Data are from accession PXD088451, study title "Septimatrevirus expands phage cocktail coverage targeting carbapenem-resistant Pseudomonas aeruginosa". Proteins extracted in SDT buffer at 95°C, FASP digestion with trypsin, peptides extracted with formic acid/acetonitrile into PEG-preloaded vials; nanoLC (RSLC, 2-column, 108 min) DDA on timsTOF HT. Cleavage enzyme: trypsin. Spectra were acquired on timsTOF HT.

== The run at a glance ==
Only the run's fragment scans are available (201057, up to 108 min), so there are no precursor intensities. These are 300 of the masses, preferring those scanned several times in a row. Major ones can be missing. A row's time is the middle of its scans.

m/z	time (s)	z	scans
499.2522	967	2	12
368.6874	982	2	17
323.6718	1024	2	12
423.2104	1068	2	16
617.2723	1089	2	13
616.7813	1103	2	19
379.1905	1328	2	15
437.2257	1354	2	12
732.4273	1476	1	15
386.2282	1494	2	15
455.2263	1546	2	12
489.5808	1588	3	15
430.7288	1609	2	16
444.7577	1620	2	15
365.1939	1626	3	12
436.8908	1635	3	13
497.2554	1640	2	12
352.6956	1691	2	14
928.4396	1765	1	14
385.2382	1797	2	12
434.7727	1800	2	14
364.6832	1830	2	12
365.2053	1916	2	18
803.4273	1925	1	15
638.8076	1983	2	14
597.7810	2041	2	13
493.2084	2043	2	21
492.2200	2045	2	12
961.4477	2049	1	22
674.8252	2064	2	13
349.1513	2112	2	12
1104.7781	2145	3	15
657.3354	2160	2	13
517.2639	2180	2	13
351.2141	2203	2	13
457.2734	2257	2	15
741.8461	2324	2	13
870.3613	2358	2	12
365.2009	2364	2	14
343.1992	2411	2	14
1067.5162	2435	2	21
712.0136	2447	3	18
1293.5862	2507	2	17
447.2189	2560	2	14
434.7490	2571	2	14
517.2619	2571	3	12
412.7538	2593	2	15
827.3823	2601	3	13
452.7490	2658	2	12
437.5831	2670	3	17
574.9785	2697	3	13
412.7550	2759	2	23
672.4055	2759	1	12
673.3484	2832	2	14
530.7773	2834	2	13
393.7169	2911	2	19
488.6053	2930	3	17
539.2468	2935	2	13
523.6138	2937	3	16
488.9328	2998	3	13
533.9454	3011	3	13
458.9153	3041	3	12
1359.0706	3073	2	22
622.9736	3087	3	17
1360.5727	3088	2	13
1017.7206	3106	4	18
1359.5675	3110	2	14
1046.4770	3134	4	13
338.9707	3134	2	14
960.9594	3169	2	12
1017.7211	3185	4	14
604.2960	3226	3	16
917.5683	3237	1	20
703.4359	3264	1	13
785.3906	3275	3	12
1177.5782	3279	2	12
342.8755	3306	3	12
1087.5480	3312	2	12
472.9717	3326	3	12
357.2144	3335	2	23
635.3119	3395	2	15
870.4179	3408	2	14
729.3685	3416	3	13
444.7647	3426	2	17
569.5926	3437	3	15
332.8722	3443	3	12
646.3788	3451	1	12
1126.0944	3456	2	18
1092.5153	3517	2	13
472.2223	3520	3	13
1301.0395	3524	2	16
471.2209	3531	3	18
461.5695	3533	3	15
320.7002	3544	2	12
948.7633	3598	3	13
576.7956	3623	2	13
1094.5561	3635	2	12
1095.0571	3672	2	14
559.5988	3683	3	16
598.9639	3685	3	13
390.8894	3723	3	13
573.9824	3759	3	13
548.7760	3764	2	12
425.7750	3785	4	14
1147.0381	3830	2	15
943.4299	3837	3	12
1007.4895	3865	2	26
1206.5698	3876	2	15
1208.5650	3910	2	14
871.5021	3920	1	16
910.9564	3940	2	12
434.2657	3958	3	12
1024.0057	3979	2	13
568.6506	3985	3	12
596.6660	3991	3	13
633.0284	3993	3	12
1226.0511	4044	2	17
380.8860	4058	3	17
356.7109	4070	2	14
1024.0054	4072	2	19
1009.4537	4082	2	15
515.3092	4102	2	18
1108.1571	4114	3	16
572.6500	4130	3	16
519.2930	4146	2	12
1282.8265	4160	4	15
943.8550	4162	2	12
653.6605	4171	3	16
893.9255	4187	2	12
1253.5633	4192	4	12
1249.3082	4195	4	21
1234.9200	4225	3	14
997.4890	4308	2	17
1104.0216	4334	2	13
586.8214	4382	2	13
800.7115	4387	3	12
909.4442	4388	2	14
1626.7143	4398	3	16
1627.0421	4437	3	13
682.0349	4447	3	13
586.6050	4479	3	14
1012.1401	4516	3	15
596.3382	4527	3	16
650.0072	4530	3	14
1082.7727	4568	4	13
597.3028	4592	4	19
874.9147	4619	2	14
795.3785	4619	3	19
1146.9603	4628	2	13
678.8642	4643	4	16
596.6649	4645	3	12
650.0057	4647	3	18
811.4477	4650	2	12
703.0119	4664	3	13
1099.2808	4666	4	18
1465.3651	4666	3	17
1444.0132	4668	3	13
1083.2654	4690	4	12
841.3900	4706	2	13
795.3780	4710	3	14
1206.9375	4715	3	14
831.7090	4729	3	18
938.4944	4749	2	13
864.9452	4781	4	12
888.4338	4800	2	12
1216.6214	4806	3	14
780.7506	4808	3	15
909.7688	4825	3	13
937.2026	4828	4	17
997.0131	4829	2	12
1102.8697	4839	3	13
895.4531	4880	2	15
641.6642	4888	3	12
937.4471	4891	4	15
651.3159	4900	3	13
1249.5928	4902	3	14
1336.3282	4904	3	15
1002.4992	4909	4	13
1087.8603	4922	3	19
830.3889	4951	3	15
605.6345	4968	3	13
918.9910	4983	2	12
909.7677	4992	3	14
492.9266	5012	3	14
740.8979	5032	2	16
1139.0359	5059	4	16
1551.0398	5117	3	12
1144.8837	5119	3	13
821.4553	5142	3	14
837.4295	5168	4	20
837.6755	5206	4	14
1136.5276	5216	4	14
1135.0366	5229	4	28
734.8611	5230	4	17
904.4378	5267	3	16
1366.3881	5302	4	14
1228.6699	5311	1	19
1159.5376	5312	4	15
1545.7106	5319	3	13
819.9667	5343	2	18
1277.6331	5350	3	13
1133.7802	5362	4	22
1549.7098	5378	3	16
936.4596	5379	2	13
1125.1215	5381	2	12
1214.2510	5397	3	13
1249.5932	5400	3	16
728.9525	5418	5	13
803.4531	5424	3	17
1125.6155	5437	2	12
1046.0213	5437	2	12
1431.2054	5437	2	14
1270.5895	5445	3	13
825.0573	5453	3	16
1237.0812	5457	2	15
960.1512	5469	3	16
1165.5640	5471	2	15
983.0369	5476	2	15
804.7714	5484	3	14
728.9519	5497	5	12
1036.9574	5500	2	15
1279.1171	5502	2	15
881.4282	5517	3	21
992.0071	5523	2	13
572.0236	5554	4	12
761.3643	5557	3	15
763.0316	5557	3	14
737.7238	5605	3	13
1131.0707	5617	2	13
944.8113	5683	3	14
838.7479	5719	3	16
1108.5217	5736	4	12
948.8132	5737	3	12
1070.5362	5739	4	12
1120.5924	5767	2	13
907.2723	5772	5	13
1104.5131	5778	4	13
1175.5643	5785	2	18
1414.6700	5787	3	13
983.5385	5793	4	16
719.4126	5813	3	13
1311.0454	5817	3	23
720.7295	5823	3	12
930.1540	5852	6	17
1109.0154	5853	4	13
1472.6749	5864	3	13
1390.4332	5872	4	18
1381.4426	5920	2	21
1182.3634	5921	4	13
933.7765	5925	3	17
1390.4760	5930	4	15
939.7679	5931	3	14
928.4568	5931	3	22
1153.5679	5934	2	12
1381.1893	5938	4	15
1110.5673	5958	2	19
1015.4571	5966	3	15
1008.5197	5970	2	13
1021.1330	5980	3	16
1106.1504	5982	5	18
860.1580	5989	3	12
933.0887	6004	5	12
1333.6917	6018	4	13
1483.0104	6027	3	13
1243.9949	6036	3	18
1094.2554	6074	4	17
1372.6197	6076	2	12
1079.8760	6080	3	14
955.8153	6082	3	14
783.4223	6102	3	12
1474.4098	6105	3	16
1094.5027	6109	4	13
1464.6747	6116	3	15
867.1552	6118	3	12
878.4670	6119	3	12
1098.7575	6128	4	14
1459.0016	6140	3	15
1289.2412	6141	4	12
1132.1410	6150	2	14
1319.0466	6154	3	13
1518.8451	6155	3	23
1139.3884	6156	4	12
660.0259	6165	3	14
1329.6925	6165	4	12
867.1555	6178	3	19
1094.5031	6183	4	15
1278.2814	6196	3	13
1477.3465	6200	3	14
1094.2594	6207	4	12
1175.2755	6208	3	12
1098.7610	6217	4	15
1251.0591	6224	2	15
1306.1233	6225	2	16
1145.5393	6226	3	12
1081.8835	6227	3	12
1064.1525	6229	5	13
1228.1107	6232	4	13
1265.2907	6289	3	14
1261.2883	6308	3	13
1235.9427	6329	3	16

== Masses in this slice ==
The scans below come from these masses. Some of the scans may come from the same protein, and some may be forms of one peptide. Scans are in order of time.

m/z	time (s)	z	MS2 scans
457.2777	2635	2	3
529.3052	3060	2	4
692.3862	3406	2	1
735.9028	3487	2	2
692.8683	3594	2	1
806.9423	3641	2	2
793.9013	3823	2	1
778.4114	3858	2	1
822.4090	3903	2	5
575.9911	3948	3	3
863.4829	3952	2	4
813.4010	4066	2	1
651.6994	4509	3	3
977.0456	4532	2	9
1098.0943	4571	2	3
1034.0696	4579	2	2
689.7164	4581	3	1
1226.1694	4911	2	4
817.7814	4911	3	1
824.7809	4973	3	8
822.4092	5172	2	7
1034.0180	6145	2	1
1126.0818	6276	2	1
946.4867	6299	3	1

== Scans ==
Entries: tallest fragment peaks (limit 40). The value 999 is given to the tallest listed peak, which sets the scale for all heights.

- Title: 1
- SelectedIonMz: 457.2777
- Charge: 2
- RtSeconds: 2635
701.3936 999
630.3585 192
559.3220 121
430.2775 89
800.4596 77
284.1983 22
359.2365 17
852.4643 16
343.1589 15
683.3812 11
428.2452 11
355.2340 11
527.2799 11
Peaks accounted for: 359.2365 y3+, 430.2775 y4+, 559.3220 y5+, 630.3585 y6+, 701.3936 y7+, 800.4596 y8+, 284.1983 b3+, 355.2340 b4+, 683.3812 y7-H2O+, 343.1589 int(AAEA)
Call: LVAAEAIAR
Chance of being right: 99%
Source protein: Baseplate protein J-like barrel domain-containing protein (A0A6M4B7M4, Pseudomonas phage Epa15)

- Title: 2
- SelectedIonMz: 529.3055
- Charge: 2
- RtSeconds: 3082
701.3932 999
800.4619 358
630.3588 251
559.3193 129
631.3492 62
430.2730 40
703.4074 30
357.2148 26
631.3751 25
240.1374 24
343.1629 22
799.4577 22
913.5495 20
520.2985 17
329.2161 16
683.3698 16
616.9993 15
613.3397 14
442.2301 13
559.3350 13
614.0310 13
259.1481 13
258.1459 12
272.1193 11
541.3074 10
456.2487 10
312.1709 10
Relative to scan 1, this peptide measures about 144.06 Da heavier. The peaks in common include that scan's y4+, y5+, y6+, y7+ and y8+.
Peaks accounted for: 430.2730 y4+, 559.3193 y5+, 630.3588 y6+, 701.3932 y7+, 800.4619 y8+, 913.5495 y9+, 258.1459 b3+, 357.2148 b4+, 541.3074 y5-H2O+, 613.3397 y6-NH3+, 240.1374 b3-H2O+, 329.2161 a4+, 520.2985 p-H2O++, 343.1629 int(AAEA)
Call: GSLVAAEAIAR
Chance of being right: 99%
Source protein: Baseplate protein J-like barrel domain-containing protein (A0A6M4B7M4, Pseudomonas phage Epa15)

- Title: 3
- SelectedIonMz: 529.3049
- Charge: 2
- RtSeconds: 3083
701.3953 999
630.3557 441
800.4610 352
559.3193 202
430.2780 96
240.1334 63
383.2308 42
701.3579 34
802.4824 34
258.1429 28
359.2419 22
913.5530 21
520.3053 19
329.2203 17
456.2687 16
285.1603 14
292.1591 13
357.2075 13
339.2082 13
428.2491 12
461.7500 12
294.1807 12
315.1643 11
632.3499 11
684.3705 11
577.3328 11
The same precursor as scan 2 and at about the same time. Recurring here: that scan's b3+, b4+, y4+, y5+, y6+, y7+, y8+ and y9+.
Peaks accounted for: 359.2419 y3+, 430.2780 y4+, 559.3193 y5+, 630.3557 y6+, 701.3953 y7+, 800.4610 y8+, 913.5530 y9+, 258.1429 b3+, 357.2075 b4+, 428.2491 b5+, 684.3705 y7-NH3+, 240.1334 b3-H2O+, 339.2082 b4-H2O+, 329.2203 a4+, 520.3053 p-H2O++
Call: GSLVAAEAIAR
Chance of being right: 99%
Source protein: Baseplate protein J-like barrel domain-containing protein (A0A6M4B7M4, Pseudomonas phage Epa15)

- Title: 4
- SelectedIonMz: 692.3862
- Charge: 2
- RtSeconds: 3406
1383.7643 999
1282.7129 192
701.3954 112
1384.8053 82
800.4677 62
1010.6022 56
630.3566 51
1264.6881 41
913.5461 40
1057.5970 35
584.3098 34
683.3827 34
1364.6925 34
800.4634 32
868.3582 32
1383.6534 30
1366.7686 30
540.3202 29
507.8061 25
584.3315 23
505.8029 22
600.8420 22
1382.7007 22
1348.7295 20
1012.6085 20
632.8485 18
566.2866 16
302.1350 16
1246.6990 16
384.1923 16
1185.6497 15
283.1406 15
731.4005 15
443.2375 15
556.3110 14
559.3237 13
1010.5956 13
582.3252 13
Compared with scan 2, this peptide measures about 326.16 Da heavier. Shared peaks include that scan's y5+, y6+, y7+, y8+ and y9+. Moved by the same mass: scan 2's b3+ to 584.3098 (b6+ here), b4+ to 683.3827 (b7+ here).
Peaks accounted for: 559.3237 y5+, 630.3566 y6+, 701.3954 y7+, 800.4634 y8+, 913.5461 y9+, 1057.5970 y11+, 1185.6497 y12+, 1282.7129 y13+, 384.1923 b4+, 584.3098 b6+, 683.3827 b7+, 584.3315 y12-H2O++, 1264.6881 y13-H2O+, 632.8485 y13-H2O++, 566.2866 b6-H2O+, 556.3110 a6+, 1383.7643 p+, 283.1406 int(PQG), 582.3252 int(PQGSLV)
Call: TPQGSLVAAEAIAR
Chance of being right: 99%
Source protein: Baseplate protein J-like barrel domain-containing protein (A0A6M4B7M4, Pseudomonas phage Epa15)

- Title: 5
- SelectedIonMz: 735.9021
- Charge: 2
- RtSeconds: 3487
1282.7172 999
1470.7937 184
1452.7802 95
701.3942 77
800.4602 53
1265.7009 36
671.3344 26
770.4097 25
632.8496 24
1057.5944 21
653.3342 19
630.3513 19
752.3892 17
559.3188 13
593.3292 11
Compared with scan 4, this peptide measures about 87.03 Da heavier. The peaks in common include scan 4's y5+, y6+, y7+, y8+, y11+ and y13+. Moved by the same mass: scan 4's b6+ to 671.3344 (b7+ here), b7+ to 770.4097 (b8+ here).
Peaks accounted for: 559.3188 y5+, 630.3513 y6+, 701.3942 y7+, 800.4602 y8+, 1057.5944 y11+, 593.3292 y12++, 1282.7172 y13+, 671.3344 b7+, 770.4097 b8+, 1265.7009 y13-NH3+, 632.8496 y13-H2O++, 653.3342 b7-H2O+, 752.3892 b8-H2O+, 1470.7937 p+
Call: STPQGSLVAAEAIAR
Chance of being right: 99%
Source protein: Baseplate protein J-like barrel domain-containing protein (A0A6M4B7M4, Pseudomonas phage Epa15)

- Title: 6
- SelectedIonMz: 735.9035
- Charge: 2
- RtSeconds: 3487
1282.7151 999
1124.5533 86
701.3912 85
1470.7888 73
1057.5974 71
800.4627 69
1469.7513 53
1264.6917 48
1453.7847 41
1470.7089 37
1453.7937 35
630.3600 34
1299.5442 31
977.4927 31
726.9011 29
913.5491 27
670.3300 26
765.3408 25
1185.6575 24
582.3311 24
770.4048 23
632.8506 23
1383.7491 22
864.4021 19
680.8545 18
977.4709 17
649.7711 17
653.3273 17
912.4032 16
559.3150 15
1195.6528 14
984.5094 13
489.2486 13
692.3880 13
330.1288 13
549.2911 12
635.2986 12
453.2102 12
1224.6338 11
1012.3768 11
The same precursor as scan 5 and at about the same time. Shared peaks include scan 5's b8+, y5+, y6+, y7+, y8+, y11+ and y13+.
Peaks accounted for: 559.3150 y5+, 630.3600 y6+, 701.3912 y7+, 800.4627 y8+, 913.5491 y9+, 1057.5974 y11+, 1185.6575 y12+, 1282.7151 y13+, 1383.7491 y14+, 692.3880 y14++, 770.4048 b8+, 1264.6917 y13-H2O+, 632.8506 y13-H2O++, 453.2102 b5-H2O+, 653.3273 b7-H2O+, 726.9011 p-H2O++, 1470.7888 p+
Call: STPQGSLVAAEAIAR
Chance of being right: 99%
Source protein: Baseplate protein J-like barrel domain-containing protein (A0A6M4B7M4, Pseudomonas phage Epa15)

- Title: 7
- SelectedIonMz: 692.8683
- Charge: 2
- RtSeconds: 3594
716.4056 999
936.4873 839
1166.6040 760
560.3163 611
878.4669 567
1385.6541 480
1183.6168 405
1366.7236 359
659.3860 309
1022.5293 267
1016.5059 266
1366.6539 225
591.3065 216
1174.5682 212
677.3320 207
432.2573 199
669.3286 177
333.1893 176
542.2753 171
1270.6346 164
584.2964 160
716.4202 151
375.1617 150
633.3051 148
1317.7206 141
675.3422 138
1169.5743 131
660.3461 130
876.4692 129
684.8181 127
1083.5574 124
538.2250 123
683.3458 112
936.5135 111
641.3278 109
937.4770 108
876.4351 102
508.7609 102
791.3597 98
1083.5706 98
Peaks accounted for: 333.1893 y3+, 432.2573 y4+, 560.3163 y5+, 659.3860 y6+, 716.4056 y7+, 936.4873 y9+, 1083.5574 y10+, 669.3286 b6+, 1166.6040 y11-H2O+, 584.2964 y11-NH3++, 641.3278 a6+
Call: LSTFGYGVQVTGR
Chance of being right: 99%
Source protein: Baseplate protein J-like barrel domain-containing protein (A0A6M4B7M4, Pseudomonas phage Epa15)

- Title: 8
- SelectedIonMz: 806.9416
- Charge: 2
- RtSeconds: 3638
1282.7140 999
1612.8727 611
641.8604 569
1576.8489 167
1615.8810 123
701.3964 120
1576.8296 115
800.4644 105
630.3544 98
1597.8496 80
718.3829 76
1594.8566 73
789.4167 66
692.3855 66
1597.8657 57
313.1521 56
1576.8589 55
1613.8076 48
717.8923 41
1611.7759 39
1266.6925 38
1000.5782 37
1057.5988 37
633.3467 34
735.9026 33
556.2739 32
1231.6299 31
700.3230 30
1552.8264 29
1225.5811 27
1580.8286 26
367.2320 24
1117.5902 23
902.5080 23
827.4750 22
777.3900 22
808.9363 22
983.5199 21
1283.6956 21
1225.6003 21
Relative to scan 6, the neutral mass is about 142.08 Da heavier. The peaks in common include scan 6's y6+, y7+, y8+, y11+, y13+ and y14++.
Peaks accounted for: 630.3544 y6+, 701.3964 y7+, 800.4644 y8+, 1000.5782 y10+, 1057.5988 y11+, 1282.7140 y13+, 641.8604 y13++, 692.3855 y14++, 735.9026 y15++, 556.2739 b6+, 700.3230 b8+, 983.5199 b11+, 633.3467 y13-NH3++, 313.1521 b4-H2O+, 1612.8727 p+
Call: AASTPQGSLVAAEAIAR
Chance of being right: 99%
Source protein: Baseplate protein J-like barrel domain-containing protein (A0A6M4B7M4, Pseudomonas phage Epa15)

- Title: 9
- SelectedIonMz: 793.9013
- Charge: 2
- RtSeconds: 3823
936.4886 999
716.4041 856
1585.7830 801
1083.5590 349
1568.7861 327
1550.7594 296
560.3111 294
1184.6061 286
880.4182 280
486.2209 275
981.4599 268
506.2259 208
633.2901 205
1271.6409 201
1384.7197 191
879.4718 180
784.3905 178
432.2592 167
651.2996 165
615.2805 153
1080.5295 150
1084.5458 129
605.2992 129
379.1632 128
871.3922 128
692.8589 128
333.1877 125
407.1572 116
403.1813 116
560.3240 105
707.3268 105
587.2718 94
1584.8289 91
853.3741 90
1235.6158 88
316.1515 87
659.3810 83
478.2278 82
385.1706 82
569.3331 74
Compared with scan 7, the neutral mass is about 202.07 Da heavier. Recurring here: scan 7's y3+, y4+, y5+, y6+, y7+, y9+ and y10+. Moved by the same mass: that scan's b6+ to 871.3922 (b8+ here).
Peaks accounted for: 333.1877 y3+, 432.2592 y4+, 560.3111 y5+, 659.3810 y6+, 716.4041 y7+, 879.4718 y8+, 936.4886 y9+, 1083.5590 y10+, 1184.6061 y11+, 1271.6409 y12+, 1384.7197 y13+, 692.8589 y13++, 316.1515 b3+, 403.1813 b4+, 651.2996 b6+, 871.3922 b8+, 385.1706 b4-H2O+, 486.2209 b5-H2O+, 633.2901 b6-H2O+, 853.3741 b8-H2O+
Call: SDLSTFGYGVQVTGR
Chance of being right: 99%
Source protein: Baseplate protein J-like barrel domain-containing protein (A0A6M4B7M4, Pseudomonas phage Epa15)

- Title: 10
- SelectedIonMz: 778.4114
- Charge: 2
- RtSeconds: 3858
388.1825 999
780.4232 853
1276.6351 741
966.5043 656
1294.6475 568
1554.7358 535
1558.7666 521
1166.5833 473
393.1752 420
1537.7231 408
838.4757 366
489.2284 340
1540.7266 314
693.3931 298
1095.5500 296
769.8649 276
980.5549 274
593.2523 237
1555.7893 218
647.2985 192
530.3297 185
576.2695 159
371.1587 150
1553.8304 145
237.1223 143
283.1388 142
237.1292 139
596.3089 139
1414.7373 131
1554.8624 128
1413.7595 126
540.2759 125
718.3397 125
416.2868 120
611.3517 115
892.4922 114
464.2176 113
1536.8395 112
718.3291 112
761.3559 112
Peaks accounted for: 388.1825 y4+, 489.2284 y5+, 576.2695 y6+, 647.2985 y7+, 718.3397 y8+, 1413.7595 y15+, 611.3517 b7+, 838.4757 b9+, 980.5549 b11+, 371.1587 y4-NH3+, 892.4922 b10-NH3+, 283.1388 int(PQG)
Call: AALGANINLAASTPQGS
Chance of being right: 90%
Source protein: Baseplate protein J-like barrel domain-containing protein (A0A6M4B7M4, Pseudomonas phage Epa15)

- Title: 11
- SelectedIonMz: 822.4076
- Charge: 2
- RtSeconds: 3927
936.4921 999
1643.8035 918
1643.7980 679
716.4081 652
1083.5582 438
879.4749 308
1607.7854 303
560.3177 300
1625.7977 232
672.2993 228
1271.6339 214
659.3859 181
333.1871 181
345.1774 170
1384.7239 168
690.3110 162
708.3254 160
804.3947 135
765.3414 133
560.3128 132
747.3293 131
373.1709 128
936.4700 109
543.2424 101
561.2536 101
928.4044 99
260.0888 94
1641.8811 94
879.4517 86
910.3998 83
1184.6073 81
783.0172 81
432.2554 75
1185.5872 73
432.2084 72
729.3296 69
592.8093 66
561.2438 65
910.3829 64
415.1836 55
Against scan 9, the neutral mass is about 57.01 Da heavier. Recurring here: that scan's y6+, y7+, y8+, y9+, y10+, y11+, y12+ and y13+. Moved by the same mass: scan 9's b3+ to 373.1709 (b4+ here), b6+ to 708.3254 (b7+ here), b8+ to 928.4044 (b9+ here).
Peaks accounted for: 333.1871 y3+, 432.2554 y4+, 560.3128 y5+, 659.3859 y6+, 716.4081 y7+, 879.4749 y8+, 936.4921 y9+, 1083.5582 y10+, 1184.6073 y11+, 592.8093 y11++, 1271.6339 y12+, 1384.7239 y13+, 260.0888 b3+, 373.1709 b4+, 561.2536 b6+, 708.3254 b7+, 765.3414 b8+, 928.4044 b9+, 543.2424 b6-H2O+, 690.3110 b7-H2O+, 747.3293 b8-H2O+, 910.3998 b9-H2O+, 345.1774 a4+, 1643.8035 p+
Call: GSDLSTFGYGVQVTGR
Chance of being right: 99%
Source protein: Baseplate protein J-like barrel domain-containing protein (A0A6M4B7M4, Pseudomonas phage Epa15)

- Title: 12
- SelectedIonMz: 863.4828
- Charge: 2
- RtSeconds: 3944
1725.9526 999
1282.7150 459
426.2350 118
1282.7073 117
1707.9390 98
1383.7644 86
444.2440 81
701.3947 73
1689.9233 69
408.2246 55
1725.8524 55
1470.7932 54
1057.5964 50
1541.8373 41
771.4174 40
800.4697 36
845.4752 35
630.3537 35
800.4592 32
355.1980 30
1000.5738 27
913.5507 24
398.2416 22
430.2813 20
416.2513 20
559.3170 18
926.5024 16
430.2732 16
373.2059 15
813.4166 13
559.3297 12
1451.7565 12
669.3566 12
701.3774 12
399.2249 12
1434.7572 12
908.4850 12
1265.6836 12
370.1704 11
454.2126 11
Compared with scan 8, the neutral mass is about 113.08 Da heavier. The peaks in common include scan 8's y6+, y7+, y8+, y10+, y11+ and y13+. Moved by the same mass: that scan's b6+ to 669.3566 (b7+ here), b8+ to 813.4166 (b9+ here).
Peaks accounted for: 430.2813 y4+, 559.3170 y5+, 630.3537 y6+, 701.3947 y7+, 800.4592 y8+, 913.5507 y9+, 1000.5738 y10+, 1057.5964 y11+, 1282.7150 y13+, 1383.7644 y14+, 1470.7932 y15+, 1541.8373 y16+, 771.4174 y16++, 444.2440 b5+, 669.3566 b7+, 813.4166 b9+, 926.5024 b10+, 1265.6836 y13-NH3+, 426.2350 b5-H2O+, 908.4850 b10-H2O+, 416.2513 a5+, 1725.9526 p+, 370.1704 int(PQGS)
Call: LAASTPQGSLVAAEAIAR
Chance of being right: 99%
Source protein: Baseplate protein J-like barrel domain-containing protein (A0A6M4B7M4, Pseudomonas phage Epa15)

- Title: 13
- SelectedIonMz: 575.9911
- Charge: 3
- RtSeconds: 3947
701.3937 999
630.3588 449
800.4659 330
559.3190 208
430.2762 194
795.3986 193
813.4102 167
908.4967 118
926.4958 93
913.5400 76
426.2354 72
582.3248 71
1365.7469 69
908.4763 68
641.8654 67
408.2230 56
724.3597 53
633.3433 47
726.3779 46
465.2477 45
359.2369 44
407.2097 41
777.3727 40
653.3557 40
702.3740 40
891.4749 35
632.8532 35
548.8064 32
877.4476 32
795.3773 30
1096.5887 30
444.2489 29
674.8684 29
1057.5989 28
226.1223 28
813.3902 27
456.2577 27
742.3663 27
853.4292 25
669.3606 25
The same neutral mass as scan 12, at another charge and at about the same time. The peaks in common include scan 12's b10+, y4+, y5+, y6+, y7+, y8+, y9+ and y11+.
Peaks accounted for: 359.2369 y3+, 430.2762 y4+, 559.3190 y5+, 630.3588 y6+, 701.3937 y7+, 800.4659 y8+, 913.5400 y9+, 1057.5989 y11+, 641.8654 y13++, 444.2489 b5+, 669.3606 b7+, 726.3779 b8+, 813.4102 b9+, 926.4958 b10+, 1096.5887 b12+, 632.8532 y13-H2O++, 633.3433 y13-NH3++, 1365.7469 y14-H2O+, 426.2354 b5-H2O+, 795.3986 b9-H2O+, 908.4763 b10-H2O+, 582.3248 int(PQGSLV)
Call: LAASTPQGSLVAAEAIAR
Chance of being right: 99%
Source protein: Baseplate protein J-like barrel domain-containing protein (A0A6M4B7M4, Pseudomonas phage Epa15)

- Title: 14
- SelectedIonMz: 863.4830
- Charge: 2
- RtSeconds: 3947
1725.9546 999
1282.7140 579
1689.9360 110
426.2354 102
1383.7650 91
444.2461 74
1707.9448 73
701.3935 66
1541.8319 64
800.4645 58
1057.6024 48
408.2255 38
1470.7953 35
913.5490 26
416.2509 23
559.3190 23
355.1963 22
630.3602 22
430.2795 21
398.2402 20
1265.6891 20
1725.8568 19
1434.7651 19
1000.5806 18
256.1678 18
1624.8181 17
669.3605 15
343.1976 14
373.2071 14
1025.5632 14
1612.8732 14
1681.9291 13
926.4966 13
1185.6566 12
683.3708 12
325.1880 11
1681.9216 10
The same neutral mass as scan 13, at another charge and at about the same time. Shared peaks include that scan's b10+, y4+, y5+, y6+, y7+, y8+, y9+ and y11+.
Peaks accounted for: 430.2795 y4+, 559.3190 y5+, 630.3602 y6+, 701.3935 y7+, 800.4645 y8+, 913.5490 y9+, 1000.5806 y10+, 1057.6024 y11+, 1185.6566 y12+, 1282.7140 y13+, 1383.7650 y14+, 1470.7953 y15+, 1541.8319 y16+, 1612.8732 y17+, 256.1678 b3+, 343.1976 b4+, 444.2461 b5+, 669.3605 b7+, 926.4966 b10+, 1025.5632 b11+, 1265.6891 y13-NH3+, 325.1880 b4-H2O+, 426.2354 b5-H2O+, 416.2509 a5+, 1725.9546 p+
Call: LAASTPQGSLVAAEAIAR
Chance of being right: 99%
Source protein: Baseplate protein J-like barrel domain-containing protein (A0A6M4B7M4, Pseudomonas phage Epa15)

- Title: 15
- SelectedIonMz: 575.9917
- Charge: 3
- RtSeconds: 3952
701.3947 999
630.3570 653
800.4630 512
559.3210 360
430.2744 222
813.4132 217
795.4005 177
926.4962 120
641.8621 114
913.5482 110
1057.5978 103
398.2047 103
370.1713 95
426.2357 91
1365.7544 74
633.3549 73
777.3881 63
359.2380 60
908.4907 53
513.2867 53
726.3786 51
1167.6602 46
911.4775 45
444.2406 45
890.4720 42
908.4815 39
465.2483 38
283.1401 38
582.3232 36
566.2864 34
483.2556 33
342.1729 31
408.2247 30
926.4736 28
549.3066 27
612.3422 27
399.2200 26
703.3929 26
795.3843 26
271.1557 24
Same precursor as scan 13 and at about the same time. Recurring here: scan 13's y4+, y5+, y6+, y7+, y8+, y9+, y11+ and y13++.
Peaks accounted for: 359.2380 y3+, 430.2744 y4+, 559.3210 y5+, 630.3570 y6+, 701.3947 y7+, 800.4630 y8+, 913.5482 y9+, 1057.5978 y11+, 641.8621 y13++, 444.2406 b5+, 726.3786 b8+, 813.4132 b9+, 926.4962 b10+, 271.1557 y5-H2O++, 612.3422 y6-H2O+, 633.3549 y13-NH3++, 1365.7544 y14-H2O+, 426.2357 b5-H2O+, 795.4005 b9-H2O+, 908.4815 b10-H2O+, 283.1401 int(PQG), 370.1713 int(PQGS), 483.2556 int(PQGSL), 582.3232 int(PQGSLV)
Call: LAASTPQGSLVAAEAIAR
Chance of being right: 99%
Source protein: Baseplate protein J-like barrel domain-containing protein (A0A6M4B7M4, Pseudomonas phage Epa15)

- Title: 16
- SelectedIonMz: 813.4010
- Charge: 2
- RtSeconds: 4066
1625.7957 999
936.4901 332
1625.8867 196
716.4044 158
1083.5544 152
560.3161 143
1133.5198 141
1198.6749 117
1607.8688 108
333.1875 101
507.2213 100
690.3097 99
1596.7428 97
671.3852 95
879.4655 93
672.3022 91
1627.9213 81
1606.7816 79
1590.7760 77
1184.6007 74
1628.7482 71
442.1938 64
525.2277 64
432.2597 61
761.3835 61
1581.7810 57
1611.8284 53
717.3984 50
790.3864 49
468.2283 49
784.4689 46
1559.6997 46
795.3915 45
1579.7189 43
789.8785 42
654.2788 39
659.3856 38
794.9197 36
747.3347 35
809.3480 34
Peaks accounted for: 333.1875 y3+, 432.2597 y4+, 560.3161 y5+, 659.3856 y6+, 716.4044 y7+, 879.4655 y8+, 936.4901 y9+, 1083.5544 y10+, 1184.6007 y11+, 442.1938 b5+, 690.3097 b7+, 747.3347 b8+, 525.2277 b6-H2O+, 672.3022 b7-H2O+, 1625.7957 p+
Call: GSD[Dehydrated]LSTFGYGVQVTGR
Chance of being right: 35%
Not ruled out: GS[Dehydrated]DLSTFGYGVQVTGR (25%); GSDLS[Dehydrated]TFGYGVQVTGR (25%); other (15%)
Source protein: Baseplate protein J-like barrel domain-containing protein (A0A6M4B7M4, Pseudomonas phage Epa15)

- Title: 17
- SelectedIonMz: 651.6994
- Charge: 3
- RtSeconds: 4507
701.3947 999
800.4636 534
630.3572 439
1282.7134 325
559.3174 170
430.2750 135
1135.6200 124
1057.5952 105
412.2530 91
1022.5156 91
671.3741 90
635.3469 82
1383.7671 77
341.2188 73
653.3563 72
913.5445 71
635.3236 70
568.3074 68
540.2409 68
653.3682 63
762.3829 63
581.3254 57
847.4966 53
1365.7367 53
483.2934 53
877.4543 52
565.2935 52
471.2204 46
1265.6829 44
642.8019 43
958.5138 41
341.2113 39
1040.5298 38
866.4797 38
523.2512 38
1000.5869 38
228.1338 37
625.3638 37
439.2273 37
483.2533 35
Compared with scan 15, this peptide measures about 227.12 Da heavier. Shared peaks include scan 15's y4+, y5+, y6+, y7+, y8+, y9+ and y11+. Moved by the same mass: scan 15's b5+ to 671.3741 (b7+ here), b9+ to 1040.5298 (b11+ here).
Peaks accounted for: 430.2750 y4+, 559.3174 y5+, 630.3572 y6+, 701.3947 y7+, 800.4636 y8+, 913.5445 y9+, 1000.5869 y10+, 1057.5952 y11+, 1282.7134 y13+, 1383.7671 y14+, 228.1338 b2+, 341.2188 b3+, 412.2530 b4+, 483.2934 b5+, 671.3741 b7+, 1040.5298 b11+, 1265.6829 y13-NH3+, 1365.7367 y14-H2O+, 653.3563 b7-H2O+, 1022.5156 b11-H2O+, 1135.6200 b12-H2O+, 483.2533 int(PQGSL)
Call: INLAASTPQGSLVAAEAIAR
Chance of being right: 99%
Source protein: Baseplate protein J-like barrel domain-containing protein (A0A6M4B7M4, Pseudomonas phage Epa15)

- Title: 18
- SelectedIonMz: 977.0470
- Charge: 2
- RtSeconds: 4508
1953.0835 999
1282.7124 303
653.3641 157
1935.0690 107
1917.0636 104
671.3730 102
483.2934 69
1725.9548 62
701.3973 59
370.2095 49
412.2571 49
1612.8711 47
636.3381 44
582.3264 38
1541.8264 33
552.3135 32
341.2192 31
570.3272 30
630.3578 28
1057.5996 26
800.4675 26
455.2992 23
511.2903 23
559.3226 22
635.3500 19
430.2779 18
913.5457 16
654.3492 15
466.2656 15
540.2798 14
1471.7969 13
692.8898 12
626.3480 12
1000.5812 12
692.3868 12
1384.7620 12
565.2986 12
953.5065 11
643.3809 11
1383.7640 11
The same neutral mass as scan 17, in a different charge state and at about the same time. Recurring here: scan 17's y6+, y7+, y8+, y9+, y10+, y11+, y13+ and y14+.
Peaks accounted for: 430.2779 y4+, 559.3226 y5+, 630.3578 y6+, 701.3973 y7+, 800.4675 y8+, 913.5457 y9+, 1000.5812 y10+, 1057.5996 y11+, 1282.7124 y13+, 1383.7640 y14+, 692.3868 y14++, 1541.8264 y16+, 1612.8711 y17+, 1725.9548 y18+, 341.2192 b3+, 412.2571 b4+, 483.2934 b5+, 570.3272 b6+, 671.3730 b7+, 953.5065 b10+, 466.2656 b5-NH3+, 552.3135 b6-H2O+, 653.3641 b7-H2O+, 654.3492 b7-NH3+, 455.2992 a5+, 643.3809 a7+, 1953.0835 p+, 370.2095 int(NLAA), 582.3264 int(PQGSLV), 692.8898 y14++ isotope, 1384.7620 y14+ isotope
Call: INLAASTPQGSLVAAEAIAR
Chance of being right: 99%
Source protein: Baseplate protein J-like barrel domain-containing protein (A0A6M4B7M4, Pseudomonas phage Epa15)

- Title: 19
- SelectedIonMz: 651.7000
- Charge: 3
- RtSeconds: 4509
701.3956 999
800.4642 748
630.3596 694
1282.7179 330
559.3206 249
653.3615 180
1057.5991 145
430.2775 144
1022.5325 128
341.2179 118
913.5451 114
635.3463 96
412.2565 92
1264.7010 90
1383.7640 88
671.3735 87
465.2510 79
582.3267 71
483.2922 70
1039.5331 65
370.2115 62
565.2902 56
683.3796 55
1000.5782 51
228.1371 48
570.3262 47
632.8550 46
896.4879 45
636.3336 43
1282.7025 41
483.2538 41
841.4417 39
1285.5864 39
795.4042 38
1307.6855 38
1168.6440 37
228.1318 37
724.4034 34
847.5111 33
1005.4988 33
Same neutral mass as scan 18, at another charge and at about the same time. Recurring here: that scan's y6+, y7+, y8+, y9+, y10+, y11+, y13+ and y14+.
Peaks accounted for: 430.2775 y4+, 559.3206 y5+, 630.3596 y6+, 701.3956 y7+, 800.4642 y8+, 913.5451 y9+, 1000.5782 y10+, 1057.5991 y11+, 1282.7179 y13+, 1383.7640 y14+, 228.1318 b2+, 341.2179 b3+, 412.2565 b4+, 483.2922 b5+, 570.3262 b6+, 671.3735 b7+, 896.4879 b9+, 683.3796 y7-H2O+, 1168.6440 y12-NH3+, 1264.7010 y13-H2O+, 632.8550 y13-H2O++, 653.3615 b7-H2O+, 1022.5325 b11-H2O+, 370.2115 int(NLAA), 483.2538 int(PQGSL), 582.3267 int(PQGSLV)
Call: INLAASTPQGSLVAAEAIAR
Chance of being right: 99%
Source protein: Baseplate protein J-like barrel domain-containing protein (A0A6M4B7M4, Pseudomonas phage Epa15)

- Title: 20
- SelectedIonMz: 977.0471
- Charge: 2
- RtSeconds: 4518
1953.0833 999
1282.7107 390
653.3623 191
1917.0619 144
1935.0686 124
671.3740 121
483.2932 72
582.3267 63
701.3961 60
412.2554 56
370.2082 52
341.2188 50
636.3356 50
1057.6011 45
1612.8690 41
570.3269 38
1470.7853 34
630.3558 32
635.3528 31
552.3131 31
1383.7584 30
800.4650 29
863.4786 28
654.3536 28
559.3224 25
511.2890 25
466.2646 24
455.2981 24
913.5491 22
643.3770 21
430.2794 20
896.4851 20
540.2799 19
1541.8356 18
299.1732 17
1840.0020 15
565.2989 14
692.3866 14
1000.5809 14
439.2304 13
The same precursor as scan 18 and at about the same time. Recurring here: that scan's y9+, y10+, y11+, y13+, y14+, y14++, y16+ and y17+.
Peaks accounted for: 430.2794 y4+, 559.3224 y5+, 630.3558 y6+, 701.3961 y7+, 800.4650 y8+, 913.5491 y9+, 1000.5809 y10+, 1057.6011 y11+, 1282.7107 y13+, 1383.7584 y14+, 692.3866 y14++, 1470.7853 y15+, 1541.8356 y16+, 1612.8690 y17+, 863.4786 y18++, 1840.0020 y19+, 341.2188 b3+, 412.2554 b4+, 483.2932 b5+, 570.3269 b6+, 671.3740 b7+, 896.4851 b9+, 466.2646 b5-NH3+, 552.3131 b6-H2O+, 653.3623 b7-H2O+, 654.3536 b7-NH3+, 455.2981 a5+, 643.3770 a7+, 1953.0833 p+, 299.1732 int(NLA), 370.2082 int(NLAA), 582.3267 int(PQGSLV)
Call: INLAASTPQGSLVAAEAIAR
Chance of being right: 99%
Source protein: Baseplate protein J-like barrel domain-containing protein (A0A6M4B7M4, Pseudomonas phage Epa15)

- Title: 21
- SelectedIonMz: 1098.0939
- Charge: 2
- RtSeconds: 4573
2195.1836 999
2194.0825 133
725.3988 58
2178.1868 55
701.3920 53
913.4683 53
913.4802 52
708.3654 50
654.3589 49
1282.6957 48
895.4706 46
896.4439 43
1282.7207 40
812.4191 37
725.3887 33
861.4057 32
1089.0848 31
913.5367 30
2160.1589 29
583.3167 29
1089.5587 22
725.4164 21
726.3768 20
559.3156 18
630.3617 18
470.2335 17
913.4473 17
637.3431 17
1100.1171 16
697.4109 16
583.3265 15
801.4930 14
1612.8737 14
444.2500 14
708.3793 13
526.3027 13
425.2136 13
Compared with scan 20, this peptide measures about 242.09 Da heavier. The peaks in common include that scan's y5+, y6+, y7+, y9+, y13+ and y17+. Shifted by that mass: that scan's b3+ to 583.3167 (b6+ here), b4+ to 654.3589 (b7+ here), b5+ to 725.3988 (b8+ here), b6+ to 812.4191 (b9+ here), b7+ to 913.4683 (b10+ here).
Peaks accounted for: 559.3156 y5+, 630.3617 y6+, 701.3920 y7+, 913.5367 y9+, 1282.7207 y13+, 1612.8737 y17+, 470.2335 b5+, 583.3167 b6+, 654.3589 b7+, 725.3988 b8+, 812.4191 b9+, 913.4683 b10+, 637.3431 b7-NH3+, 708.3654 b8-NH3+, 895.4706 b10-H2O+, 896.4439 b10-NH3+, 1089.0848 p-H2O++, 1089.5587 p-NH3++, 2195.1836 p+
Call: GANINLAASTPQGSLVAAEAIAR
Chance of being right: 90%
Source protein: Baseplate protein J-like barrel domain-containing protein (A0A6M4B7M4, Pseudomonas phage Epa15)

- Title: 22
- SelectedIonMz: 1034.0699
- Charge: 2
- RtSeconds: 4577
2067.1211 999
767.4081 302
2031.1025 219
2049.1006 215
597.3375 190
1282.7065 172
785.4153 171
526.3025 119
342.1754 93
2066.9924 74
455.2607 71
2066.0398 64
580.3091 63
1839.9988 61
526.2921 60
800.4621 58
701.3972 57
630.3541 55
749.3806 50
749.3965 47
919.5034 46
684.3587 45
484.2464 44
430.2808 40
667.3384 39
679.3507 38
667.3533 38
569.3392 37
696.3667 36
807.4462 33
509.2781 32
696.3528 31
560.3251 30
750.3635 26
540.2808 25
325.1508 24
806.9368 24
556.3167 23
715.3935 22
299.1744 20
Against scan 20, the neutral mass is about 114.05 Da heavier. Shared peaks include scan 20's y4+, y6+, y7+, y8+, y13+ and y19+. Shifted by that mass: that scan's b3+ to 455.2607 (b4+ here), b4+ to 526.3025 (b5+ here), b5+ to 597.3375 (b6+ here), b6+ to 684.3587 (b7+ here), b7+ to 785.4153 (b8+ here).
Peaks accounted for: 430.2808 y4+, 630.3541 y6+, 701.3972 y7+, 800.4621 y8+, 1282.7065 y13+, 806.9368 y17++, 1839.9988 y19+, 342.1754 b3+, 455.2607 b4+, 526.3025 b5+, 597.3375 b6+, 684.3587 b7+, 785.4153 b8+, 325.1508 b3-NH3+, 509.2781 b5-NH3+, 580.3091 b6-NH3+, 667.3384 b7-NH3+, 767.4081 b8-H2O+, 569.3392 a6+, 2067.1211 p+
Call: NINLAASTPQGSLVAAEAIAR
Chance of being right: 99%
Source protein: Baseplate protein J-like barrel domain-containing protein (A0A6M4B7M4, Pseudomonas phage Epa15)

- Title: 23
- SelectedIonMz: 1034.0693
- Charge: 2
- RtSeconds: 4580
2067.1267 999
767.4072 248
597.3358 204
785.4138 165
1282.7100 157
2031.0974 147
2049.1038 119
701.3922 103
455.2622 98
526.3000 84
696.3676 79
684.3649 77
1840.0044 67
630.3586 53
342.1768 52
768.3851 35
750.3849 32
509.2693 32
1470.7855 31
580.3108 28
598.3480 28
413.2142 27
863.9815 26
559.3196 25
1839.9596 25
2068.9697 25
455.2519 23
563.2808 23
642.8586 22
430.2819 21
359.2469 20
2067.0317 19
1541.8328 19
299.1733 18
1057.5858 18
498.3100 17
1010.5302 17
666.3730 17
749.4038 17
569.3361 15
Same precursor as scan 22 and at about the same time. Recurring here: that scan's b6+, b7+, b8+, y4+, y6+, y7+, y13+ and y19+.
Peaks accounted for: 359.2469 y3+, 430.2819 y4+, 559.3196 y5+, 630.3586 y6+, 701.3922 y7+, 1057.5858 y11+, 1282.7100 y13+, 1470.7855 y15+, 1541.8328 y16+, 1840.0044 y19+, 342.1768 b3+, 455.2622 b4+, 526.3000 b5+, 597.3358 b6+, 684.3649 b7+, 785.4138 b8+, 1010.5302 b10+, 509.2693 b5-NH3+, 580.3108 b6-NH3+, 767.4072 b8-H2O+, 768.3851 b8-NH3+, 2067.1267 p+, 299.1733 int(NLA)
Call: NINLAASTPQGSLVAAEAIAR
Chance of being right: 99%
Source protein: Baseplate protein J-like barrel domain-containing protein (A0A6M4B7M4, Pseudomonas phage Epa15)

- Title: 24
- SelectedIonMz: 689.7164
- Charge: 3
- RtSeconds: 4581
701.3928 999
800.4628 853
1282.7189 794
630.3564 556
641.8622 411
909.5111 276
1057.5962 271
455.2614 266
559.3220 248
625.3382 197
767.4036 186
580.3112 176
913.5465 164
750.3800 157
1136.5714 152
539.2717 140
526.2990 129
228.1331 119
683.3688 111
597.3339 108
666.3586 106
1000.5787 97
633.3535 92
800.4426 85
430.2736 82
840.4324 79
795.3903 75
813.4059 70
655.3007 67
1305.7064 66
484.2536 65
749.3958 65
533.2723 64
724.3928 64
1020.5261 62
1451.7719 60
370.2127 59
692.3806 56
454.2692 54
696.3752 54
Same neutral mass as scan 22, in a different charge state and at about the same time. Shared peaks include scan 22's b4+, b5+, b6+, y4+, y6+, y7+, y8+ and y13+.
Peaks accounted for: 430.2736 y4+, 559.3220 y5+, 630.3564 y6+, 701.3928 y7+, 800.4628 y8+, 913.5465 y9+, 1000.5787 y10+, 1057.5962 y11+, 1282.7189 y13+, 641.8622 y13++, 692.3806 y14++, 228.1331 b2+, 455.2614 b4+, 526.2990 b5+, 597.3339 b6+, 633.3535 y13-NH3++, 683.3688 y14-H2O++, 580.3112 b6-NH3+, 666.3586 b7-H2O+, 767.4036 b8-H2O+, 1136.5714 b12-H2O+
Call: NINLAASTPQGSLVAAEAIAR
Chance of being right: 99%
Source protein: Baseplate protein J-like barrel domain-containing protein (A0A6M4B7M4, Pseudomonas phage Epa15)

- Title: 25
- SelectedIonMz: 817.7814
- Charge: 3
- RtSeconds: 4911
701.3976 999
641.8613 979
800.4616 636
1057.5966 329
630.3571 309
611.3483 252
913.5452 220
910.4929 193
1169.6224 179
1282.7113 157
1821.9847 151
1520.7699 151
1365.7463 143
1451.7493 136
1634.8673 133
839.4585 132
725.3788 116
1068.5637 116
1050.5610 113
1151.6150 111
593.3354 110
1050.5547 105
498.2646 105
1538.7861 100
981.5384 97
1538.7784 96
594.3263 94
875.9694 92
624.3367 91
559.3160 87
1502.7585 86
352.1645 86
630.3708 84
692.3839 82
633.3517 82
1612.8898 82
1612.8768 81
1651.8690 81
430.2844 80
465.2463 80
Compared with scan 21, the neutral mass is about 256.15 Da heavier. The peaks in common include scan 21's y5+, y6+, y7+, y9+, y13+ and y17+. Shifted by that mass: that scan's b6+ to 839.4585 (b9+ here), b7+ to 910.4929 (b10+ here), b8+ to 981.5384 (b11+ here), b9+ to 1068.5637 (b12+ here), b10+ to 1169.6224 (b13+ here).
Peaks accounted for: 430.2844 y4+, 559.3160 y5+, 630.3571 y6+, 701.3976 y7+, 800.4616 y8+, 913.5452 y9+, 1057.5966 y11+, 593.3354 y12++, 1282.7113 y13+, 641.8613 y13++, 692.3839 y14++, 1612.8768 y17+, 498.2646 b6+, 611.3483 b7+, 839.4585 b9+, 910.4929 b10+, 981.5384 b11+, 1068.5637 b12+, 1169.6224 b13+, 1451.7493 b16+, 1538.7784 b17+, 1651.8690 b18+, 1821.9847 b20+, 633.3517 y13-NH3++, 1365.7463 y14-H2O+, 594.3263 b7-NH3+, 1050.5547 b12-H2O+, 1151.6150 b13-H2O+, 1520.7699 b17-H2O+, 1634.8673 b18-NH3+
Call: AALGANIN[Deamidated]LAASTPQGSLVAAEAIAR
Chance of being right: 95%
Source protein: Baseplate protein J-like barrel domain-containing protein (A0A6M4B7M4, Pseudomonas phage Epa15)

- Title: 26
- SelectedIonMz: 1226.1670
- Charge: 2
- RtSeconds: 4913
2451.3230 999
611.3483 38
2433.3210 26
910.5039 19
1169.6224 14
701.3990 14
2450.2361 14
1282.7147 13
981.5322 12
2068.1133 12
The same neutral mass as scan 25, in a different charge state and at about the same time. Shared peaks include scan 25's b7+, b10+, b11+, b13+, y7+ and y13+.
Peaks accounted for: 701.3990 y7+, 1282.7147 y13+, 2068.1133 y21+, 611.3483 b7+, 910.5039 b10+, 981.5322 b11+, 1169.6224 b13+, 2451.3230 p+
Call: AALGANIN[Deamidated]LAASTPQGSLVAAEAIAR
Chance of being right: 50%
Not ruled out: AALGAN[Deamidated]INLAASTPQGSLVAAEAIAR (5%); other (45%)
Source protein: Baseplate protein J-like barrel domain-containing protein (A0A6M4B7M4, Pseudomonas phage Epa15), if the peptide is right

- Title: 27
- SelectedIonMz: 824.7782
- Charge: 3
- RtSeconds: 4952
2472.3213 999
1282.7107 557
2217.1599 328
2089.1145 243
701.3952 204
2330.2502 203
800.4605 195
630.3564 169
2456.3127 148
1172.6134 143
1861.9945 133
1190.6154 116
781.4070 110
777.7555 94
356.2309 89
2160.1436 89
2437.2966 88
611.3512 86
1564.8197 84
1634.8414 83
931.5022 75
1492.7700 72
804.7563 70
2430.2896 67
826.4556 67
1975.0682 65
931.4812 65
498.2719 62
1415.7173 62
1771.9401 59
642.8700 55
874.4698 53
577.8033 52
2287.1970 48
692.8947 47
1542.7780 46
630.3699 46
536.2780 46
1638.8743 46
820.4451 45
Peaks accounted for: none made
Call: no confident match

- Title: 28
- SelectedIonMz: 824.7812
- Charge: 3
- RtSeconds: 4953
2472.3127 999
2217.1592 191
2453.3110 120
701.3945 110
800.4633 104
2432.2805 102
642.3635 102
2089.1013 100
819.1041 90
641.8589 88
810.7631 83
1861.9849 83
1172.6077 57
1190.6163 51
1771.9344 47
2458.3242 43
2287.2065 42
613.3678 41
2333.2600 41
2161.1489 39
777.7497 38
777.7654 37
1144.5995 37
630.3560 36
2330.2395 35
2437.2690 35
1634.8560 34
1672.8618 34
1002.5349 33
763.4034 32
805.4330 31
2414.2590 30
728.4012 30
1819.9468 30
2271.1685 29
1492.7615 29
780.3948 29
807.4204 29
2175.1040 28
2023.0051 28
Peaks accounted for: none made
Call: no confident match

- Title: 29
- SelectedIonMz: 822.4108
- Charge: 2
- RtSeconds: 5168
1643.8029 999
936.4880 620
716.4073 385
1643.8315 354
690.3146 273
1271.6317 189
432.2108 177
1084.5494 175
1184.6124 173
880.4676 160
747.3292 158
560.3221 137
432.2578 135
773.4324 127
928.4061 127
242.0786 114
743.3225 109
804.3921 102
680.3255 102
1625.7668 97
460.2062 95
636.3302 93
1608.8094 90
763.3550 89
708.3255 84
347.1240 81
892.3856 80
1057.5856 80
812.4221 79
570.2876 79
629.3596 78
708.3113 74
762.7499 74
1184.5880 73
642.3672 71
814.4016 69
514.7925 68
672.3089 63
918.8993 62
Same precursor as scan 11, but 21 min later. The peaks in common include that scan's b7+, b9+, y4+, y5+, y7+, y9+, y11+ and y12+.
Peaks accounted for: 432.2578 y4+, 560.3221 y5+, 716.4073 y7+, 936.4880 y9+, 1184.6124 y11+, 1271.6317 y12+, 636.3302 y12++, 460.2062 b5+, 708.3255 b7+, 928.4061 b9+, 642.3672 y6-NH3+, 242.0786 b3-H2O+, 690.3146 b7-H2O+, 747.3292 b8-H2O+, 432.2108 a5+, 680.3255 a7+, 1643.8029 p+
Call: GSDLSTFGYGVQVTGR
Chance of being right: 90%
Source protein: Baseplate protein J-like barrel domain-containing protein (A0A6M4B7M4, Pseudomonas phage Epa15)

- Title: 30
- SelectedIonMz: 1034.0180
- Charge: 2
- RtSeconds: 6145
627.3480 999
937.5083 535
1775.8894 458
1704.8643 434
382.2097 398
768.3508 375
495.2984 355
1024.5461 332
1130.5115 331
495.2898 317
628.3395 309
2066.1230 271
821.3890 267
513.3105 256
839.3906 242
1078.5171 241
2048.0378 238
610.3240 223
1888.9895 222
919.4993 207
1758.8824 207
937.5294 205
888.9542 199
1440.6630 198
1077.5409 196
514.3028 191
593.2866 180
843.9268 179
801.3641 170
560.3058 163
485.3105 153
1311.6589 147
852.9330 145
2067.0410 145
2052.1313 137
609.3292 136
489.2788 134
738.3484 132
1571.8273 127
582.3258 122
Peaks accounted for: 738.3484 y6+, 839.3906 y7+, 1130.5115 y10+, 1440.6630 y13+, 513.3105 b5+, 627.3480 b6+, 937.5083 b9+, 1024.5461 b10+, 1704.8643 b16+, 1775.8894 b17+, 1888.9895 b18+, 821.3890 y7-H2O+, 382.2097 b4-H2O+, 495.2898 b5-H2O+, 609.3292 b6-H2O+, 610.3240 b6-NH3+, 919.4993 b9-H2O+, 1311.6589 b13-H2O+, 1571.8273 b15-H2O+, 1758.8824 b17-NH3+, 485.3105 a5+
Call: IANTINPNVSFGTFLDAIC[Carbamidomethyl]
Chance of being right: 99%
Source protein: Baseplate protein J-like barrel domain-containing protein (A0A6M4B7M4, Pseudomonas phage Epa15)

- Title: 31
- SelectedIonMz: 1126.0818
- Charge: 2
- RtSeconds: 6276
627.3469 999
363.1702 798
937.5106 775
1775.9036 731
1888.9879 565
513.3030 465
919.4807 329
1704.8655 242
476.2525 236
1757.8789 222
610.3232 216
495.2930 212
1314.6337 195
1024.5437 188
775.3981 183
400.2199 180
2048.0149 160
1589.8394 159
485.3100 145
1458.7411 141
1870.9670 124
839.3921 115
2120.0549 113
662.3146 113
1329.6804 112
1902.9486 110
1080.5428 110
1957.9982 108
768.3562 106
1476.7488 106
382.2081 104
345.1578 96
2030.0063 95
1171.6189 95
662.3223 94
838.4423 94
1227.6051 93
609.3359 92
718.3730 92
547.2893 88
Against scan 30, the neutral mass is about 184.13 Da heavier. Shared peaks include that scan's b5+, b6+, b9+, b10+, b16+, b17+ and b18+. Shifted by that mass: that scan's y10+ to 1314.6337 (y12+ here).
Peaks accounted for: 363.1702 y3+, 476.2525 y4+, 547.2893 y5+, 662.3146 y6+, 775.3981 y7+, 1080.5428 y10+, 1227.6051 y11+, 1314.6337 y12+, 400.2199 b4+, 513.3030 b5+, 627.3469 b6+, 838.4423 b8+, 937.5106 b9+, 1024.5437 b10+, 1171.6189 b11+, 1329.6804 b13+, 1476.7488 b14+, 1589.8394 b15+, 1704.8655 b16+, 1775.9036 b17+, 1888.9879 b18+, 2120.0549 b20+, 345.1578 y3-H2O+, 382.2081 b4-H2O+, 495.2930 b5-H2O+, 609.3359 b6-H2O+, 610.3232 b6-NH3+, 1458.7411 b14-H2O+, 1757.8789 b17-H2O+, 1870.9670 b18-H2O+, 485.3100 a5+
Call: IANTINPNVSFGTFLDAIC[Carbamidomethyl]AL
Chance of being right: 99%
Source protein: Baseplate protein J-like barrel domain-containing protein (A0A6M4B7M4, Pseudomonas phage Epa15)

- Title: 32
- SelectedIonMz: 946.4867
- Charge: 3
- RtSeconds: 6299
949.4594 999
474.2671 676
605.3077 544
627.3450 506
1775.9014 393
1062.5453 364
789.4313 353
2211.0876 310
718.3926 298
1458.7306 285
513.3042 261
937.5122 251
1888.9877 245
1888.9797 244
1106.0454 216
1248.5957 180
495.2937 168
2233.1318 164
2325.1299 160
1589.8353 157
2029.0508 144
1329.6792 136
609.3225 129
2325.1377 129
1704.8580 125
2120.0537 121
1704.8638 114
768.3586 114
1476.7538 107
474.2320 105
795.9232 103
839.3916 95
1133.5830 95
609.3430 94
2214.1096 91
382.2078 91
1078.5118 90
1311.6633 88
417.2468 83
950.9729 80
Relative to scan 31, the neutral mass is about 586.29 Da heavier. Recurring here: that scan's b9+, b13+, b14+, b15+, b16+, b17+, b18+ and b20+. Moved by the same mass: scan 31's y3+ to 949.4594 (y8+ here), y4+ to 1062.5453 (y9+ here), y5+ to 1133.5830 (y10+ here).
Peaks accounted for: 417.2468 y3+, 474.2671 y4+, 605.3077 y5+, 718.3926 y6+, 789.4313 y7+, 949.4594 y8+, 1062.5453 y9+, 1133.5830 y10+, 950.9729 y17++, 2211.0876 y20+, 1106.0454 y20++, 2325.1377 y21+, 513.3042 b5+, 627.3450 b6+, 937.5122 b9+, 1329.6792 b13+, 1476.7538 b14+, 1589.8353 b15+, 1704.8580 b16+, 1775.9014 b17+, 1888.9797 b18+, 2120.0537 b20+, 2233.1318 b21+, 382.2078 b4-H2O+, 495.2937 b5-H2O+, 1311.6633 b13-H2O+, 1458.7306 b14-H2O+
Call: IANTINPNVSFGTFLDAIC[Carbamidomethyl]ALMGIER
Chance of being right: 99%
Source protein: Baseplate protein J-like barrel domain-containing protein (A0A6M4B7M4, Pseudomonas phage Epa15)

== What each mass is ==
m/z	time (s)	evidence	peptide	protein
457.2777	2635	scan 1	LVAAEAIAR	Baseplate protein J-like barrel domain-containing protein (A0A6M4B7M4)
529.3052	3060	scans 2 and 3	GSLVAAEAIAR	Baseplate protein J-like barrel domain-containing protein (A0A6M4B7M4)
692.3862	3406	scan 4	TPQGSLVAAEAIAR	Baseplate protein J-like barrel domain-containing protein (A0A6M4B7M4)
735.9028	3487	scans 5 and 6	STPQGSLVAAEAIAR	Baseplate protein J-like barrel domain-containing protein (A0A6M4B7M4)
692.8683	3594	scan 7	LSTFGYGVQVTGR	Baseplate protein J-like barrel domain-containing protein (A0A6M4B7M4)
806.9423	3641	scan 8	AASTPQGSLVAAEAIAR	Baseplate protein J-like barrel domain-containing protein (A0A6M4B7M4)
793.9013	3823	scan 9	SDLSTFGYGVQVTGR	Baseplate protein J-like barrel domain-containing protein (A0A6M4B7M4)
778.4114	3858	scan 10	AALGANINLAASTPQGS	Baseplate protein J-like barrel domain-containing protein (A0A6M4B7M4)
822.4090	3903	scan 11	GSDLSTFGYGVQVTGR	Baseplate protein J-like barrel domain-containing protein (A0A6M4B7M4)
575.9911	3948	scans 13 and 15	LAASTPQGSLVAAEAIAR	Baseplate protein J-like barrel domain-containing protein (A0A6M4B7M4)
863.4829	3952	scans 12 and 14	LAASTPQGSLVAAEAIAR	Baseplate protein J-like barrel domain-containing protein (A0A6M4B7M4)
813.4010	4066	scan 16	GSD[Dehydrated]LSTFGYGVQVTGR (site uncertain)	Baseplate protein J-like barrel domain-containing protein (A0A6M4B7M4)
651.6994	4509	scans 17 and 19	INLAASTPQGSLVAAEAIAR	Baseplate protein J-like barrel domain-containing protein (A0A6M4B7M4)
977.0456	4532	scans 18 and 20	INLAASTPQGSLVAAEAIAR	Baseplate protein J-like barrel domain-containing protein (A0A6M4B7M4)
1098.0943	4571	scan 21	GANINLAASTPQGSLVAAEAIAR	Baseplate protein J-like barrel domain-containing protein (A0A6M4B7M4)
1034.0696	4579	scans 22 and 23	NINLAASTPQGSLVAAEAIAR	Baseplate protein J-like barrel domain-containing protein (A0A6M4B7M4)
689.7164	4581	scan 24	NINLAASTPQGSLVAAEAIAR	Baseplate protein J-like barrel domain-containing protein (A0A6M4B7M4)
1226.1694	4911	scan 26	AALGANIN[Deamidated]LAASTPQGSLVAAEAIAR (uncertain)	Baseplate protein J-like barrel domain-containing protein (A0A6M4B7M4), if the peptide is right
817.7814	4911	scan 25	AALGANIN[Deamidated]LAASTPQGSLVAAEAIAR	Baseplate protein J-like barrel domain-containing protein (A0A6M4B7M4)
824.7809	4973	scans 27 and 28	unlabelled	-
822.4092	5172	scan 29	GSDLSTFGYGVQVTGR	Baseplate protein J-like barrel domain-containing protein (A0A6M4B7M4)
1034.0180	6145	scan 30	IANTINPNVSFGTFLDAIC[Carbamidomethyl]	Baseplate protein J-like barrel domain-containing protein (A0A6M4B7M4)
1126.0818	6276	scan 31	IANTINPNVSFGTFLDAIC[Carbamidomethyl]AL	Baseplate protein J-like barrel domain-containing protein (A0A6M4B7M4)
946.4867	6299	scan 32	IANTINPNVSFGTFLDAIC[Carbamidomethyl]ALMGIER	Baseplate protein J-like barrel domain-containing protein (A0A6M4B7M4)

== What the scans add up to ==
- Scans 1, 2, 3, 4, 5, 6, 7, 8, 9, 10, 11, 12, 13, 14, 15, 16, 17, 18, 19, 20, 21, 22, 23, 24, 25, 29, 30, 31 and 32: 17 peptides of Baseplate protein J-like barrel domain-containing protein (A0A6M4B7M4, Pseudomonas phage Epa15). These scans cover residues 30-55 and 65-106 of its 417 residues. Scan 26 may belong here too.